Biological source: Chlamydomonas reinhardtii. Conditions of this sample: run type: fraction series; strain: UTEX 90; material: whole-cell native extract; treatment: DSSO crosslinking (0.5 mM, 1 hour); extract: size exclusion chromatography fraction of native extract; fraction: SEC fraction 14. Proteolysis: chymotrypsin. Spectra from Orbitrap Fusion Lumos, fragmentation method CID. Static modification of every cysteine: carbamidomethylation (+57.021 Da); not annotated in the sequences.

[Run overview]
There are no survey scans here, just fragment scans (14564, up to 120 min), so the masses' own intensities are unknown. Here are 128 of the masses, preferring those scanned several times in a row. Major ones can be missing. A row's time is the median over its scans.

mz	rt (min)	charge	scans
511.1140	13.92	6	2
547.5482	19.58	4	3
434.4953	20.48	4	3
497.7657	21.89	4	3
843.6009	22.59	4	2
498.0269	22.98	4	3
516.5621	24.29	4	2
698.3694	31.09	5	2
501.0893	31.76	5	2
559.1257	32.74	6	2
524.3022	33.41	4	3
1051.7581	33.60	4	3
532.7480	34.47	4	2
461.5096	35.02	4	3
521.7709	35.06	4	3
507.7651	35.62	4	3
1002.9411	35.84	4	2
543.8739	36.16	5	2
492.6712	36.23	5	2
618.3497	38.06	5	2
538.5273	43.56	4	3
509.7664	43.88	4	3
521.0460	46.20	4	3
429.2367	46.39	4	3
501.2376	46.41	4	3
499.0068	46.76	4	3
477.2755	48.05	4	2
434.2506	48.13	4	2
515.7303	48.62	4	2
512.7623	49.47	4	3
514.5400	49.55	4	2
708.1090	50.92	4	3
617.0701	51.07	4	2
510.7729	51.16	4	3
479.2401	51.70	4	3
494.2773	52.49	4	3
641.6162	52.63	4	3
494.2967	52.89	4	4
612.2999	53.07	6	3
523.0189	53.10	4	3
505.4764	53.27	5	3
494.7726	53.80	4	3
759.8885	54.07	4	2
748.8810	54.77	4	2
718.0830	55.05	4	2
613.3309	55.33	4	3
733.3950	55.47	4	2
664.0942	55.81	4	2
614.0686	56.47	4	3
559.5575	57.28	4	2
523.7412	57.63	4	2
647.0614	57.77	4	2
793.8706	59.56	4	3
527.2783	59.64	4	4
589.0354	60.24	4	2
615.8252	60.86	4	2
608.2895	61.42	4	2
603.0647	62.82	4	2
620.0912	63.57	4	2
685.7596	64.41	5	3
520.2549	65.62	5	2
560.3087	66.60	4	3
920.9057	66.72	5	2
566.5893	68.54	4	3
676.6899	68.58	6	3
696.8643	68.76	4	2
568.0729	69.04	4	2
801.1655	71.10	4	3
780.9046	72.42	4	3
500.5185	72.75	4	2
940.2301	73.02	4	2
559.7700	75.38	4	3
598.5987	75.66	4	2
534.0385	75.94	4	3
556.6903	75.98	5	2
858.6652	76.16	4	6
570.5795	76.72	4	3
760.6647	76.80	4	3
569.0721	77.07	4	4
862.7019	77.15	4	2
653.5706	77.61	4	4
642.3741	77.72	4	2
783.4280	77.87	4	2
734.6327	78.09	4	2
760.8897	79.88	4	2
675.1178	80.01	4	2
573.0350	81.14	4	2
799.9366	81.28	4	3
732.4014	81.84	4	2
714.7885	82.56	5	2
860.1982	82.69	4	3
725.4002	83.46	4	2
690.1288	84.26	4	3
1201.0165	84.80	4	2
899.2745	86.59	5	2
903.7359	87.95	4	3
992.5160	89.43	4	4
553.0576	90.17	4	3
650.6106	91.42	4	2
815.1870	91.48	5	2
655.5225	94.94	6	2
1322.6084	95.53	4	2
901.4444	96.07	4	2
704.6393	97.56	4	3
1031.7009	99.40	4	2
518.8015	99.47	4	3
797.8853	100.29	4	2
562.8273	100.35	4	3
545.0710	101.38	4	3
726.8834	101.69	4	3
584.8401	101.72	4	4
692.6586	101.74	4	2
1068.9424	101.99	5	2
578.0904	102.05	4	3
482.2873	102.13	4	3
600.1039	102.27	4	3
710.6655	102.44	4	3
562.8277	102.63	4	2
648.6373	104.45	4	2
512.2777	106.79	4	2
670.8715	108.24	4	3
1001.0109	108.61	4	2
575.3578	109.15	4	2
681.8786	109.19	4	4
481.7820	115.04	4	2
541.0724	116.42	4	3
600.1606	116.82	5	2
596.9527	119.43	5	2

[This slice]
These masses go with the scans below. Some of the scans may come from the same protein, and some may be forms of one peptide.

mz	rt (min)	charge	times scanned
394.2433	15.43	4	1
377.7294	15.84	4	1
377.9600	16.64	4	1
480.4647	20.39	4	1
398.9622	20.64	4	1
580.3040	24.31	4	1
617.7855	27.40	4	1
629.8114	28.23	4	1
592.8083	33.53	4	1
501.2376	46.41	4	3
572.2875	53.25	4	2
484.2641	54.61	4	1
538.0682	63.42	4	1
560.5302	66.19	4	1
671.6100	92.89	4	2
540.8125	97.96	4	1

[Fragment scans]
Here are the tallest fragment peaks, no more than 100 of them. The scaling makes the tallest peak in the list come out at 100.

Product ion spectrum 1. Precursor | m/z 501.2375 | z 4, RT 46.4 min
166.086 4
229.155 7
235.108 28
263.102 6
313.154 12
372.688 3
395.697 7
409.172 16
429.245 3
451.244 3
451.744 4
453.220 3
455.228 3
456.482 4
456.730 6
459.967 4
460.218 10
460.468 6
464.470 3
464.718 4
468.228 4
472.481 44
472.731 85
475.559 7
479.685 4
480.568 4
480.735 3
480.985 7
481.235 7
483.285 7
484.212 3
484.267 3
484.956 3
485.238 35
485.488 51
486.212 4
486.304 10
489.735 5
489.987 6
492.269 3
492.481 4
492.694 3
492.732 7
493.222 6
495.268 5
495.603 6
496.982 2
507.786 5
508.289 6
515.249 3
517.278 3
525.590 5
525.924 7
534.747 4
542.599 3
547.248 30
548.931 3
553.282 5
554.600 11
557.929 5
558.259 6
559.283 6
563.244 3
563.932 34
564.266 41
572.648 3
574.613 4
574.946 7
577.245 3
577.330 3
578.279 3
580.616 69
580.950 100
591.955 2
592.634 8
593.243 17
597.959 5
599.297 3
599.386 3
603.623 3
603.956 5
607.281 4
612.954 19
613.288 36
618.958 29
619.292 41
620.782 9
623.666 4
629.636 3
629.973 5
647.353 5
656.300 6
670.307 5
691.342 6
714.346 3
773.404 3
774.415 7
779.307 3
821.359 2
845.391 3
Peptide: DFGKDKAFPM[Oxidation]RDQHFF
Reliability: firm, 99%
Protein: 38 kDa ribosome-associated protein (Rap38, Q6Y682)
Ion assignments: y1 166.086, y2 313.154, y8++ 547.248, y9++ 620.782, y10++ 656.300, y11+++ 480.568, y14+++ 580.616, y15+++ 629.636, y15++++ 472.481, b2 263.102, b5 563.244, b6 691.342, b8++ 455.228, b12+++ 475.559, b14++ 845.391, b14+++ 563.932, b15+++ 612.954, y8-CH4SO++ 515.249, b7-H2O++ 372.688, a2 235.108, precursor-CH4SO++++ 485.238, precursor-NH3++++ 496.982, internal GKDK 429.245, y15++++ 13C 472.731, precursor-CH4SO++++ 13C 485.488, b14+++ 13C 564.266, y14+++ 13C 580.950, b15+++ 13C 613.288, y15+++ 13C 629.973

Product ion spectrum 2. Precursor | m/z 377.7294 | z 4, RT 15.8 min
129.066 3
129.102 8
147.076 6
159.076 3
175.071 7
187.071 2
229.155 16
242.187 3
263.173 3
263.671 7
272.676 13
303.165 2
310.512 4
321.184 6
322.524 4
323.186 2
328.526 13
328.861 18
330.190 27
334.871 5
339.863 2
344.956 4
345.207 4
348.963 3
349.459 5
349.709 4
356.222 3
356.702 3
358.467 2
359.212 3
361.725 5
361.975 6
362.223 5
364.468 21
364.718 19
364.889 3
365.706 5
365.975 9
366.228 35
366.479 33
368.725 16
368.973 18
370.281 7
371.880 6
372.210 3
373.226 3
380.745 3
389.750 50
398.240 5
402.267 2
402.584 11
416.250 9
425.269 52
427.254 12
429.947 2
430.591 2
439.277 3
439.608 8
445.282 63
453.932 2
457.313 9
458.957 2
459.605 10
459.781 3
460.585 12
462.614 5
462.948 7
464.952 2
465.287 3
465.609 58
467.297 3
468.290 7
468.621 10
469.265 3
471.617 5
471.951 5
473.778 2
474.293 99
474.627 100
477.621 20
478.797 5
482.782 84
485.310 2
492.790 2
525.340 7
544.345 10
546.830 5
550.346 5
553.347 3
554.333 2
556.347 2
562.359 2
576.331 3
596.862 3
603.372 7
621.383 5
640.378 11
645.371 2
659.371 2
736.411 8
Peptide: SSKLKDAPRPAKPL
Reliability: firm, 99%
Protein: Phytoene dehydrogenase (PDS, Q6J213)
Ion assignments: y2 229.155, y5 525.340, y5++ 263.173, y7++ 389.750, y8++ 425.269, y9++ 482.782, y10++ 546.830, y10+++ 364.889, y11++ 603.372, y11+++ 402.584, y12+++ 445.282, y13+++ 474.293, b2 175.071, b3 303.165, b4 416.250, b5 544.345, b5++ 272.676, b6 659.371, b6++ 330.190, b7++ 365.706, b9+++ 328.526, b11++ 576.331, b12++ 640.378, b12+++ 427.254, b13+++ 459.605, y9-H2O++ 473.778, b4-H2O 398.240, b5-H2O++ 263.671, b6-H2O++ 321.184, b7-H2O++ 356.702, a2 147.076, precursor-H2O++++ 373.226, internal DA-CO 159.076, internal DA 187.071, internal KL 242.187, internal KLK 370.281, internal SKLK 457.313, internal KLKD 485.310, internal PRPAK 550.346, y13+++ 13C 474.627

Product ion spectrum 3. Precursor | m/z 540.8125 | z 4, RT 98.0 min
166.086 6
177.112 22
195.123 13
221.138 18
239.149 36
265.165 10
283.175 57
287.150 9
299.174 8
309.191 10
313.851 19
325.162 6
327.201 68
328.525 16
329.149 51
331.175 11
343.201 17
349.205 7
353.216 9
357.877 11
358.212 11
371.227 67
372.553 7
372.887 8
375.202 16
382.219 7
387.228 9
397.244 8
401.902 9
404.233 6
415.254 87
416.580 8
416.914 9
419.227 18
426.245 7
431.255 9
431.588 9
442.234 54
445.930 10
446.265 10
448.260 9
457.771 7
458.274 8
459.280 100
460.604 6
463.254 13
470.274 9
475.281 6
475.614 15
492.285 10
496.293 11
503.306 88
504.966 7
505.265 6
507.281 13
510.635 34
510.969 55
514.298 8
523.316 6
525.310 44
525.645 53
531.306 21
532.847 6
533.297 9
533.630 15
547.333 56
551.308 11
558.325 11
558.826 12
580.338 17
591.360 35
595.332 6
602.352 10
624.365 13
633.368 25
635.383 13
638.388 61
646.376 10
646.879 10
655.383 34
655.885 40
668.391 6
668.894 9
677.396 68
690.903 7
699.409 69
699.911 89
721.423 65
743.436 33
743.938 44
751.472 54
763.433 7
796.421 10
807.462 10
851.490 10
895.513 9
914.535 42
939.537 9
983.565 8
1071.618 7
Peptide: unassigned

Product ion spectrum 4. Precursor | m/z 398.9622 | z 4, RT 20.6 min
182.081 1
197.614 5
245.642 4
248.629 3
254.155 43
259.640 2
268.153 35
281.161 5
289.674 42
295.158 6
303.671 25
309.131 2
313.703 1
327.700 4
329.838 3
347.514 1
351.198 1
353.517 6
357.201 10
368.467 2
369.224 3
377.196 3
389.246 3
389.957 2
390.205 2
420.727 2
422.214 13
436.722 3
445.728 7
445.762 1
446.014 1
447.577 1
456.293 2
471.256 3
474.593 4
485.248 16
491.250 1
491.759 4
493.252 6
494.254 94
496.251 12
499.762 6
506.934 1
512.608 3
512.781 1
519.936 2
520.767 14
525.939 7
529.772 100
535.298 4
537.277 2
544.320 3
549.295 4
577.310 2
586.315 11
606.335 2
Peptide: GNHIIAPHTGVSRAY
Reliability: firm, 99%
Protein: Uncharacterized protein (CHLRE_07g352000v5, A0A2K3DLE7)
Ion assignments: y1 182.081, y4 496.251, y4++ 248.629, y7++ 377.196, y8++ 445.728, y9++ 494.254, y9+++ 329.838, y10++ 529.772, y10+++ 353.517, y11++ 586.315, y13+++ 474.593, y14+++ 512.608, b3 309.131, b4 422.214, b5 535.298, b5++ 268.153, b6 606.335, b6++ 303.671, b8++ 420.727, b10++ 499.762, b11++ 549.295, b13+++ 447.577, y5-H2O 577.310, y8-H2O++ 436.722, y9-H2O++ 485.248, y10-H2O++ 520.767, b5-NH3++ 259.640, b6-NH3++ 295.158, b10-NH3++ 491.250

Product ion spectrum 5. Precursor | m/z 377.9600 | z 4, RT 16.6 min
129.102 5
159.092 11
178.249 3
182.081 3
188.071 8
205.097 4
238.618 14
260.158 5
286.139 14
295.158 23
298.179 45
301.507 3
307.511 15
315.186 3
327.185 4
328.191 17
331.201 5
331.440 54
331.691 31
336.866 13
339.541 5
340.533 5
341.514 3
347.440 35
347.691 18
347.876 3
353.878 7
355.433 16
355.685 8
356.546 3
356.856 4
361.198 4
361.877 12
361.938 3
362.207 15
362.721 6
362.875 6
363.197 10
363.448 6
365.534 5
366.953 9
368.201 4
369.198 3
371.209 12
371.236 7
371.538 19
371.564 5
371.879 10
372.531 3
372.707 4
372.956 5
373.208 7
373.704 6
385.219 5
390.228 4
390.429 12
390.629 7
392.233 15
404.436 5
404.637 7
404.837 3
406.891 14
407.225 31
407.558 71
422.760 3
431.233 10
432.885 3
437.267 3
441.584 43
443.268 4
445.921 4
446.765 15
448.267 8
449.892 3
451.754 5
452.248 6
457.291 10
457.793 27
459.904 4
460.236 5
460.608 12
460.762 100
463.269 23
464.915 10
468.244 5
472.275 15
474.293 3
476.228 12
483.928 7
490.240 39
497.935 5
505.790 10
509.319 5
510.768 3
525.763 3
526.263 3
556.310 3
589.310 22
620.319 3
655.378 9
Peptide: RITARGQHVERW
Reliability: firm, 99%
Protein: Uncharacterized protein (CHLRE_07g345500v5, A0A2K3DKY9)
Ion assignments: y1 205.097, y2 361.198, y3 490.240, y4 589.310, y4++ 295.158, y10++ 620.319, b3 371.236, b7++ 392.233, b8++ 460.762, b8+++ 307.511, b9+++ 340.533, y8-NH3++ 525.763, b8-H2O++ 451.754, b8-NH3++ 452.248, precursor-NH3++++ 373.704, internal VER 385.219, imm(W) 159.092, y8-NH3++ 13C 526.263

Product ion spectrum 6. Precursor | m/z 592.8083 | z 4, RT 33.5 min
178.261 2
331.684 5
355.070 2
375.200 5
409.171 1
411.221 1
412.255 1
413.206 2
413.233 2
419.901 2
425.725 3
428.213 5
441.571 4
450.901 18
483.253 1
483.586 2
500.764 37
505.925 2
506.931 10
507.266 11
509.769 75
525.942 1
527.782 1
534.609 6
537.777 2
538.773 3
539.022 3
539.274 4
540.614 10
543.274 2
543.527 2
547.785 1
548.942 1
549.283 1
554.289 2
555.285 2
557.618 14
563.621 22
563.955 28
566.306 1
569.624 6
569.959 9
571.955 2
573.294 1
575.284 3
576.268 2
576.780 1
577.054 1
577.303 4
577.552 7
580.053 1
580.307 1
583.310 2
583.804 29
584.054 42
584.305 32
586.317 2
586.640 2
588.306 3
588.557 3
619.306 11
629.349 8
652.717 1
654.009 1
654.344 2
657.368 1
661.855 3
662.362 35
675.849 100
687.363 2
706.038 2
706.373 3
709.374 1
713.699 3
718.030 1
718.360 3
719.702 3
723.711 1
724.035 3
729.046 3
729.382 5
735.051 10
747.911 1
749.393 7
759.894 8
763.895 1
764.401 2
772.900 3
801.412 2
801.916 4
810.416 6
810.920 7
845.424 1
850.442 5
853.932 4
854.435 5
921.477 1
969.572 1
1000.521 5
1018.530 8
Peptide: VVHGTERTGHYLPATSPRVGSF
Reliability: firm, 99%
Protein: Uncharacterized protein (CHLRE_07g352000v5, A0A2K3DLE7)
Ion assignments: y6 662.362, y6++ 331.684, y7 749.393, y7++ 375.200, y8 850.442, y8++ 425.725, y9 921.477, y10 1018.530, y10++ 509.769, y11++ 566.306, y20+++ 724.035, y20++++ 543.274, b10++ 537.777, b11++ 619.306, b11+++ 413.206, b12++ 675.849, b12+++ 450.901, b13+++ 483.253, b14++ 759.894, b14+++ 506.931, b15++ 810.416, b15+++ 540.614, b16++ 853.932, b16+++ 569.624, b18+++ 654.009, b20+++ 706.038, b21+++ 735.051, y10-H2O 1000.521, y10-H2O++ 500.764, b15-H2O++ 801.412, b16-NH3++ 845.424, precursor-H2O++++ 588.306, precursor-NH3++++ 588.557, b13+++ 13C 483.586, b14+++ 13C 507.266, y20++++ 13C 543.527, b16+++ 13C 569.959, b18+++ 13C 654.344, b20+++ 13C 706.373, b15-H2O++ 13C 801.916, b15++ 13C 810.920, b16++ 13C 854.435

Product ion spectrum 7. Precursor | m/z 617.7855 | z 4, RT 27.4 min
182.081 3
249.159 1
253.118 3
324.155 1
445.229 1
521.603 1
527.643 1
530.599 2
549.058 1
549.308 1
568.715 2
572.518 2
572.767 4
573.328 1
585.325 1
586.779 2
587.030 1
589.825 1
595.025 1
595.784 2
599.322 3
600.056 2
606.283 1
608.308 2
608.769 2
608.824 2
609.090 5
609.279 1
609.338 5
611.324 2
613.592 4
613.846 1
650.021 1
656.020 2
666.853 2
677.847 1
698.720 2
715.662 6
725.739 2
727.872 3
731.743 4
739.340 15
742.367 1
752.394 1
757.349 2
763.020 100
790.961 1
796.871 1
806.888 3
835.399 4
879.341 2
Peptide: ILDSRGRQVGSYPCGGCHGSAAY
Reliability: good, 90%
Protein: Uncharacterized protein (CHLRE_07g352000v5, A0A2K3DLE7)
Ion assignments: y1 182.081, y2 253.118, y3 324.155, y9 879.341, y11++ 568.715, b12++ 666.853, b14+++ 530.599, b20+++ 715.662, b21+++ 739.340, b22+++ 763.020

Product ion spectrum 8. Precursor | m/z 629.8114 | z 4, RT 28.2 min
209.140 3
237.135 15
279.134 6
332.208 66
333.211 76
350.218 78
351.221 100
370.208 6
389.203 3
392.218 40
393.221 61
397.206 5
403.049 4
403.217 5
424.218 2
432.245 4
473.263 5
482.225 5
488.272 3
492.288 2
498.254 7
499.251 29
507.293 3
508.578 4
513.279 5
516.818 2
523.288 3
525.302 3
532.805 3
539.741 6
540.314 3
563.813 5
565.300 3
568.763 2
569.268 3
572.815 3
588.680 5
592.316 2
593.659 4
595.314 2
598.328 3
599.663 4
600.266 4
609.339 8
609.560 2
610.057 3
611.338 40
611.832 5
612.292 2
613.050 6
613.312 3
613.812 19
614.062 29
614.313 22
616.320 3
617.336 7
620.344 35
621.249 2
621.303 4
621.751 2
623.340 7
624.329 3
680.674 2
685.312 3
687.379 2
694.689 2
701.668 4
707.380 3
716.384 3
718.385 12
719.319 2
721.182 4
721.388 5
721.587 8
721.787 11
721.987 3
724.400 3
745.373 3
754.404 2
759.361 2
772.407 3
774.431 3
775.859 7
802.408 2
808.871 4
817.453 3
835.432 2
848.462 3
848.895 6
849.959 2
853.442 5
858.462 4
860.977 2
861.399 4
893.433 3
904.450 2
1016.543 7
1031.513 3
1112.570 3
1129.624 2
Peptide: RKEPNFKCDDM[Oxidation]IIEAKKGSSF
Reliability: good, 90%
Protein: 38 kDa ribosome-associated protein (Rap38, Q6Y682)
Ion assignments: y7 724.400, y8 853.442, y10++ 540.314, y14++ 808.871, y18+++ 701.668, b6 772.407, b11++ 719.319, b12++ 775.859, y7-NH3 707.380, y8-H2O 835.432, b6-H2O 754.404, precursor-CH4SO++++ 613.812, precursor-CH4SO++++ 13C 614.062, precursor-CH4SO++++ 13C2 614.313

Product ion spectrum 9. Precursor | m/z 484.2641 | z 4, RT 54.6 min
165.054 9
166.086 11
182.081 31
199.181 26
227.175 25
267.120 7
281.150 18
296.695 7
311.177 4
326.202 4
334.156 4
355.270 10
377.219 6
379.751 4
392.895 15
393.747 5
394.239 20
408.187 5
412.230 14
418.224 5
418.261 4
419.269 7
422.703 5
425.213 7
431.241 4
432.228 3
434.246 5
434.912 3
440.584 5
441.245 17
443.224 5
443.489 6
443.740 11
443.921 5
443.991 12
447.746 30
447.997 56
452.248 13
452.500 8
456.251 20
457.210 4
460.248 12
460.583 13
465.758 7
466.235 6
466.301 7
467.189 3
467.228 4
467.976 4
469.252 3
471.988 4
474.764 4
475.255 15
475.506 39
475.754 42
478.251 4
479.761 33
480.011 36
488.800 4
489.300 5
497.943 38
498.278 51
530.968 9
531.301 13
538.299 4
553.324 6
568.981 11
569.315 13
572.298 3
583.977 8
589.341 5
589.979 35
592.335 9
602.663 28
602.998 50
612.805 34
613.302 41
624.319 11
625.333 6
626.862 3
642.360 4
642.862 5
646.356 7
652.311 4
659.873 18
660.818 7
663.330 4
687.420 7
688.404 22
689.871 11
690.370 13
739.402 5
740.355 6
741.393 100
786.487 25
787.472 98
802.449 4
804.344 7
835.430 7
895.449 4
Peptide: GATNVLSDAEVREGIKKF
Reliability: firm, 99%
Protein: Glutaredoxin domain-containing protein (CHLRE_07g325600v5, A0A2K3DJC9)
Ion assignments: y1 166.086, y5++ 296.695, y8++ 488.800, y8+++ 326.202, y9++ 553.324, y10+++ 392.895, y11++ 646.356, y11+++ 431.241, y12++ 689.871, y12+++ 460.248, y13+++ 497.943, y14+++ 530.968, y15+++ 568.981, y16+++ 602.663, y16++++ 452.248, b5 443.224, b5-H2O 425.213, b6-H2O 538.299, b7-H2O 625.333, b8-H2O 740.355, precursor-H2O++++ 479.761, precursor-NH3++++ 480.011, y16++++ 13C 452.500, y12+++ 13C 460.583, y13+++ 13C 498.278, y14+++ 13C 531.301, y15+++ 13C 569.315, y16+++ 13C 602.998, y12++ 13C 690.370

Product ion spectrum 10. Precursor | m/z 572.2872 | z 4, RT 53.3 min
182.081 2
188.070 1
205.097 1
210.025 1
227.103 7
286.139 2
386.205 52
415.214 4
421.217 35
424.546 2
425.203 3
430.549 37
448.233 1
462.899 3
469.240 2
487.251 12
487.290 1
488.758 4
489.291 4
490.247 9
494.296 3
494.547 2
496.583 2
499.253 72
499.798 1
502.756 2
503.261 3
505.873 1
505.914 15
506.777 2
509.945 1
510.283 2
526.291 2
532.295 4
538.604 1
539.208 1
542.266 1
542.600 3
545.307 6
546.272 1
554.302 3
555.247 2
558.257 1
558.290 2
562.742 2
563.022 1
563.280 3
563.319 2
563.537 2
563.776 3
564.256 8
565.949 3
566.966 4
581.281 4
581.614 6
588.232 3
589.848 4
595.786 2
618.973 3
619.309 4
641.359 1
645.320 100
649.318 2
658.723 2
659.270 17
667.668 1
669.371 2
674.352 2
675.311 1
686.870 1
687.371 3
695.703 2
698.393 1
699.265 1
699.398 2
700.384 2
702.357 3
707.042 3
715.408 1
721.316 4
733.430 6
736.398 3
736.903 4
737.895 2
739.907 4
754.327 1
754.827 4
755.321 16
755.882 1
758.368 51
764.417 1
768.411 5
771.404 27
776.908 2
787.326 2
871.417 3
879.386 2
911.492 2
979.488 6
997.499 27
Peptide: DGIAKACAKAM[Oxidation]GVPEPELIHY
Reliability: good, 90%
Protein: 38 kDa ribosome-associated protein (Rap38, Q6Y682)
Ion assignments: y1 182.081, y4 545.307, y5 674.352, y6 771.404, y6++ 386.205, y8 997.499, y8++ 499.253, y18+++ 667.668, b3 286.139, b12++ 595.786, b13++ 645.320, b13+++ 430.549, b14+++ 462.899, b15++ 758.368, b15+++ 505.914, b17++ 871.417, b17+++ 581.281, b18+++ 618.973, b20+++ 702.357, y8-H2O 979.488, y8-H2O++ 490.247, internal PE 227.103, b17+++ 13C 581.614, b18+++ 13C 619.309

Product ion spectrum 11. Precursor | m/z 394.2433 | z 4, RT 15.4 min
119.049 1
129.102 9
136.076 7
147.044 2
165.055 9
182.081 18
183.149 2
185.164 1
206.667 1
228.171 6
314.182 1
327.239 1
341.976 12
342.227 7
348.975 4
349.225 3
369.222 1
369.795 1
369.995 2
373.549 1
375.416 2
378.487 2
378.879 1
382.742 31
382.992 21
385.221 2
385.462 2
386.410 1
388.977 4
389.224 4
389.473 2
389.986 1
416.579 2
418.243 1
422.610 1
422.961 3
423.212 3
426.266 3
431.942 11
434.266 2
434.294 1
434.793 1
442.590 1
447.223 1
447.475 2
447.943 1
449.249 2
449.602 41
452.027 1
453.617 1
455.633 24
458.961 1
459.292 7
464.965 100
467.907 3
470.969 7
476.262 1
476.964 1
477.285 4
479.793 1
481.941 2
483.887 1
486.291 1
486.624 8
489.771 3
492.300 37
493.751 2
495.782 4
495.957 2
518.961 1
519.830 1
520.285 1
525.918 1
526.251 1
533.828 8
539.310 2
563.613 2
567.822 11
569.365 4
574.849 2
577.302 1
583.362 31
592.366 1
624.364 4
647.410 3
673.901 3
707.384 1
Peptide: VKVLGNKKAARQVY
Reliability: firm, 99%
Protein: 38 kDa ribosome-associated protein (Rap38, Q6Y682)
Ion assignments: y1 182.081, y6 707.384, y7++ 418.243, y9++ 539.310, y10++ 567.822, y11++ 624.364, y11+++ 416.579, y12++ 673.901, y12+++ 449.602, y13+++ 492.300, b2 228.171, b3 327.239, b8++ 434.294, b12++ 647.410, b12+++ 431.942, b13+++ 464.965, precursor-NH3++++ 389.986, imm(Y) 136.076, b8++ 13C 434.793

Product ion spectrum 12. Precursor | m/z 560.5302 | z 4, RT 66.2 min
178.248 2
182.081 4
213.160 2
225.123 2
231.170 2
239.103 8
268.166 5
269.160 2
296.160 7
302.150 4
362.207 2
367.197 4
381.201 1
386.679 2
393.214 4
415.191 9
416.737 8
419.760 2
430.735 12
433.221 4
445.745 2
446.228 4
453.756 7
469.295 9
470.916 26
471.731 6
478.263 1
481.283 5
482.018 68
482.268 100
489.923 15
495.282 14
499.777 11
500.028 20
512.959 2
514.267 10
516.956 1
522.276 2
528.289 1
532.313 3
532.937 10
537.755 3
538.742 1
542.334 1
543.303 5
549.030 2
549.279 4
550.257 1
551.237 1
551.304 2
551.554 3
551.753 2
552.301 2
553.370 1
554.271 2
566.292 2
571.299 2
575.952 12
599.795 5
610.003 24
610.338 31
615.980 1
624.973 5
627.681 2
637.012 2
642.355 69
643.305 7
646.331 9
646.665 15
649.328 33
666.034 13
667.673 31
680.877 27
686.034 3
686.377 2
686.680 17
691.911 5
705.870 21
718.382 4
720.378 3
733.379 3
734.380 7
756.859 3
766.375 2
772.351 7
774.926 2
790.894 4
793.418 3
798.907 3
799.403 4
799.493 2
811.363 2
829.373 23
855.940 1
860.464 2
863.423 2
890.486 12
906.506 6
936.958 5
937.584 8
Peptide: DRRVAAEVDGEVLGEEFKGY
Reliability: good, 90%
Protein: 40S ribosomal protein S6 (CHLRE_09g400650v5, A8J1G8)
Ion assignments: y1 182.081, y2 239.103, y3 367.197, y4 514.267, y5 643.305, y6 772.351, y6++ 386.679, y7 829.373, y7++ 415.191, y8++ 471.731, b11++ 599.795, b12++ 649.328, b12+++ 433.221, b13++ 705.870, b13+++ 470.916, b14++ 734.380, b14+++ 489.923, b15++ 798.907, b15+++ 532.937, b16++ 863.423, b16+++ 575.952, b17++ 936.958, b17+++ 624.973, b18+++ 667.673, b19+++ 686.680, y7-H2O 811.363, b15++ 13C 799.403

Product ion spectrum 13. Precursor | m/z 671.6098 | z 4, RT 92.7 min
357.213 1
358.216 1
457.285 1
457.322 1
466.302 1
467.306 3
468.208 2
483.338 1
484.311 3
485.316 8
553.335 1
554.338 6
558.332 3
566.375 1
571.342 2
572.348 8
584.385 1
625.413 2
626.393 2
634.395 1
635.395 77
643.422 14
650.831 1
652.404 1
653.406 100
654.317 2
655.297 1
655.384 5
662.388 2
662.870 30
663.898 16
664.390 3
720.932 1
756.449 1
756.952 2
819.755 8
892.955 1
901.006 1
Peptide: LIECRGQDEAALQSRIEEVVRVL
Reliability: tentative, 60%
Protein: D-lactate dehydrogenase (cytochrome) (CHLRE_06g288700v5, A8J2E9), if the peptide is right
Ion assignments: y11++ 664.390, y12++ 720.932, y13++ 756.449, y21+++ 819.755, y11-H2O++ 655.384, y13++ 13C 756.952

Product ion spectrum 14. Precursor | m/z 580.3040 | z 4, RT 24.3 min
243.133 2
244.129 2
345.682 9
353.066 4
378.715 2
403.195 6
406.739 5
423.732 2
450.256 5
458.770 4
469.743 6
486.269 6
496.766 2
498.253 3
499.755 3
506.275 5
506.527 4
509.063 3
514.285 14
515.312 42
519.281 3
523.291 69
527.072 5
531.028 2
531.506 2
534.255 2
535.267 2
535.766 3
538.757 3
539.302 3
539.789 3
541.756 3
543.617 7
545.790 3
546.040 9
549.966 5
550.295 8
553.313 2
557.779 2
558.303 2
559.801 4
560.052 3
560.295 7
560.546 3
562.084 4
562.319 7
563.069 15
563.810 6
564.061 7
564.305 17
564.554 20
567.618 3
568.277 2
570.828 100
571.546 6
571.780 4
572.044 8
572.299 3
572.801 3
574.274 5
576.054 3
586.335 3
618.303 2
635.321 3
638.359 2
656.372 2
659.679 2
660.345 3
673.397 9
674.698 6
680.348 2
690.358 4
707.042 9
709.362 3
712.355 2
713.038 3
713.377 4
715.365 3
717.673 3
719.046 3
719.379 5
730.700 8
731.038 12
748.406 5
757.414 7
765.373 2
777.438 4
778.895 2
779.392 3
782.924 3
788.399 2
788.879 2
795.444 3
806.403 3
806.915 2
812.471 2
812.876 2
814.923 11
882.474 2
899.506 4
Peptide: KM[Oxidation]NARVKDIVLNDDGSVKHY
Reliability: good, 90%
Protein: Phytoene dehydrogenase (PDS, Q6J213)
Ion assignments: y6 690.358, y6++ 345.682, y7++ 403.195, y10++ 574.274, y12++ 680.348, y19+++ 730.700, b10++ 586.335, b13++ 757.414, b14++ 814.923, b14+++ 543.617, b19+++ 713.038, b13-H2O++ 748.406, b14-NH3++ 806.403, precursor-CH4SO++++ 564.305, precursor-NH3++++ 576.054, precursor-CH4SO++++ 13C 564.554, b19+++ 13C 713.377, y19+++ 13C 731.038

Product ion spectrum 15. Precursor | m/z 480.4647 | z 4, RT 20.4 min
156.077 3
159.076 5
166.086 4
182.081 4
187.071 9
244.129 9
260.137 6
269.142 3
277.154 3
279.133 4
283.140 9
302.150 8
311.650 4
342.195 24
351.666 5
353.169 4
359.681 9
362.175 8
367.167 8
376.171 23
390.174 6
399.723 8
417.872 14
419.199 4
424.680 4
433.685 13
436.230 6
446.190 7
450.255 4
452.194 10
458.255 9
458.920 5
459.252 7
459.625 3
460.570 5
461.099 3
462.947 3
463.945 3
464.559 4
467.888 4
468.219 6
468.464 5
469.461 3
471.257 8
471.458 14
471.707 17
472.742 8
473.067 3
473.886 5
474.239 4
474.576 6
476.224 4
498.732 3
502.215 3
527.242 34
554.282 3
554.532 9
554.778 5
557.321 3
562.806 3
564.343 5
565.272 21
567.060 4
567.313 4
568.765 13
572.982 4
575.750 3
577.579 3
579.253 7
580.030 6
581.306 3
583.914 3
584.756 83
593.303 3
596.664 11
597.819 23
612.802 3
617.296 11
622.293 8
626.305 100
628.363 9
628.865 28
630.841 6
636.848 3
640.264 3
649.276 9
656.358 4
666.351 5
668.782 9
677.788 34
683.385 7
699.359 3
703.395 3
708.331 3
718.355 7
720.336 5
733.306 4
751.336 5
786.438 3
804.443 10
Peptide: AVHGAEGEDGCKDAREAF
Reliability: firm, 99%
Protein: protein disulfide-isomerase (CHLRE_07g326600v5, A0A2K3DJK2)
Ion assignments: y1 166.086, y5 593.303, y6 708.331, y8++ 498.732, y9++ 527.242, y10++ 584.756, y10+++ 390.174, y11++ 649.276, y12++ 677.788, y12+++ 452.194, b5 436.230, b6 565.272, b6++ 283.140, b7 622.293, b7++ 311.650, b8 751.336, b8++ 376.171, b9++ 433.685, y10-H2O++ 575.750, y12-H2O++ 668.782, y13-H2O++ 733.306, b8-H2O++ 367.167, b9-H2O++ 424.680

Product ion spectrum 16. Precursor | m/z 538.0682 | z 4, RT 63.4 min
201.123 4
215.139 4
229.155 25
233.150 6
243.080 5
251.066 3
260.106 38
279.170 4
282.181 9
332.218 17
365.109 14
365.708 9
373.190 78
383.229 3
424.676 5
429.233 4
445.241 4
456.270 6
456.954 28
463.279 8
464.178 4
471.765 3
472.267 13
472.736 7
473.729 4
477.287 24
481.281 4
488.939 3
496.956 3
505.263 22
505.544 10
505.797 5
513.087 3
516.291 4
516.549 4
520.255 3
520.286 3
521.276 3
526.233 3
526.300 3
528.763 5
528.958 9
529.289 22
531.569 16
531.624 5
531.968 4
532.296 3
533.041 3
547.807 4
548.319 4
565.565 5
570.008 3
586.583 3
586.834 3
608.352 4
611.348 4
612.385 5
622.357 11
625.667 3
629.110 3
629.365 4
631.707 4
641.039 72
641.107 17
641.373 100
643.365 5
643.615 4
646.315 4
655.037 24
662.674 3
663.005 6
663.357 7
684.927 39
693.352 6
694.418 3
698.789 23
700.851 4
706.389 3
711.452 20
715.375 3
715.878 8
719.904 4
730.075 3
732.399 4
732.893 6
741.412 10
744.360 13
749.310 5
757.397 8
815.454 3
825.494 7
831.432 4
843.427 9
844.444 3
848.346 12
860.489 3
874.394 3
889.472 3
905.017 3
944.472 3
Peptide: none found

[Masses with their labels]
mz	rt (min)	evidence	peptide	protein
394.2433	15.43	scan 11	VKVLGNKKAARQVY	Rap38
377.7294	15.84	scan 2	SSKLKDAPRPAKPL	PDS
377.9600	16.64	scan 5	RITARGQHVERW	Uncharacterized protein (A0A2K3DKY9)
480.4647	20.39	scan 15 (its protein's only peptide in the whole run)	AVHGAEGEDGCKDAREAF	protein disulfide-isomerase (A0A2K3DJK2) (rests on one peptide)
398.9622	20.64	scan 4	GNHIIAPHTGVSRAY	Uncharacterized protein (A0A2K3DLE7)
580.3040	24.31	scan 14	KM[Oxidation]NARVKDIVLNDDGSVKHY	PDS
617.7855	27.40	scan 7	ILDSRGRQVGSYPCGGCHGSAAY	Uncharacterized protein (A0A2K3DLE7)
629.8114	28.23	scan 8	RKEPNFKCDDM[Oxidation]IIEAKKGSSF	Rap38
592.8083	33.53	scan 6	VVHGTERTGHYLPATSPRVGSF	Uncharacterized protein (A0A2K3DLE7)
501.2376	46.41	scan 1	DFGKDKAFPM[Oxidation]RDQHFF	Rap38
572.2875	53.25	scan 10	DGIAKACAKAM[Oxidation]GVPEPELIHY	Rap38
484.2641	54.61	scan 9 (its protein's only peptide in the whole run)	GATNVLSDAEVREGIKKF	Glutaredoxin domain-containing protein (A0A2K3DJC9) (rests on one peptide)
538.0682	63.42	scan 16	unknown	-
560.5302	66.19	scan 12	DRRVAAEVDGEVLGEEFKGY	40S ribosomal protein S6 (A8J1G8)
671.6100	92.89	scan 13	LIECRGQDEAALQSRIEEVVRVL (uncertain)	D-lactate dehydrogenase (cytochrome) (A8J2E9), if the peptide is right
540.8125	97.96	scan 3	unknown	-

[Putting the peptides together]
- Scans 1, 8, 10 and 11: 4 peptides of 38 kDa ribosome-associated protein (Rap38, Q6Y682). These scans cover residues 264-277, 288-308, 314-329 and 365-385 of its 401 residues.
- Scans 2 and 14: 2 peptides of Phytoene dehydrogenase (PDS, Q6J213). These scans cover residues 61-74 and 305-324 of its 564 residues.
- Scans 4, 6 and 7: 3 peptides of Uncharacterized protein (CHLRE_07g352000v5, A0A2K3DLE7). These scans cover residues 215-252 and 270-291 of its 453 residues.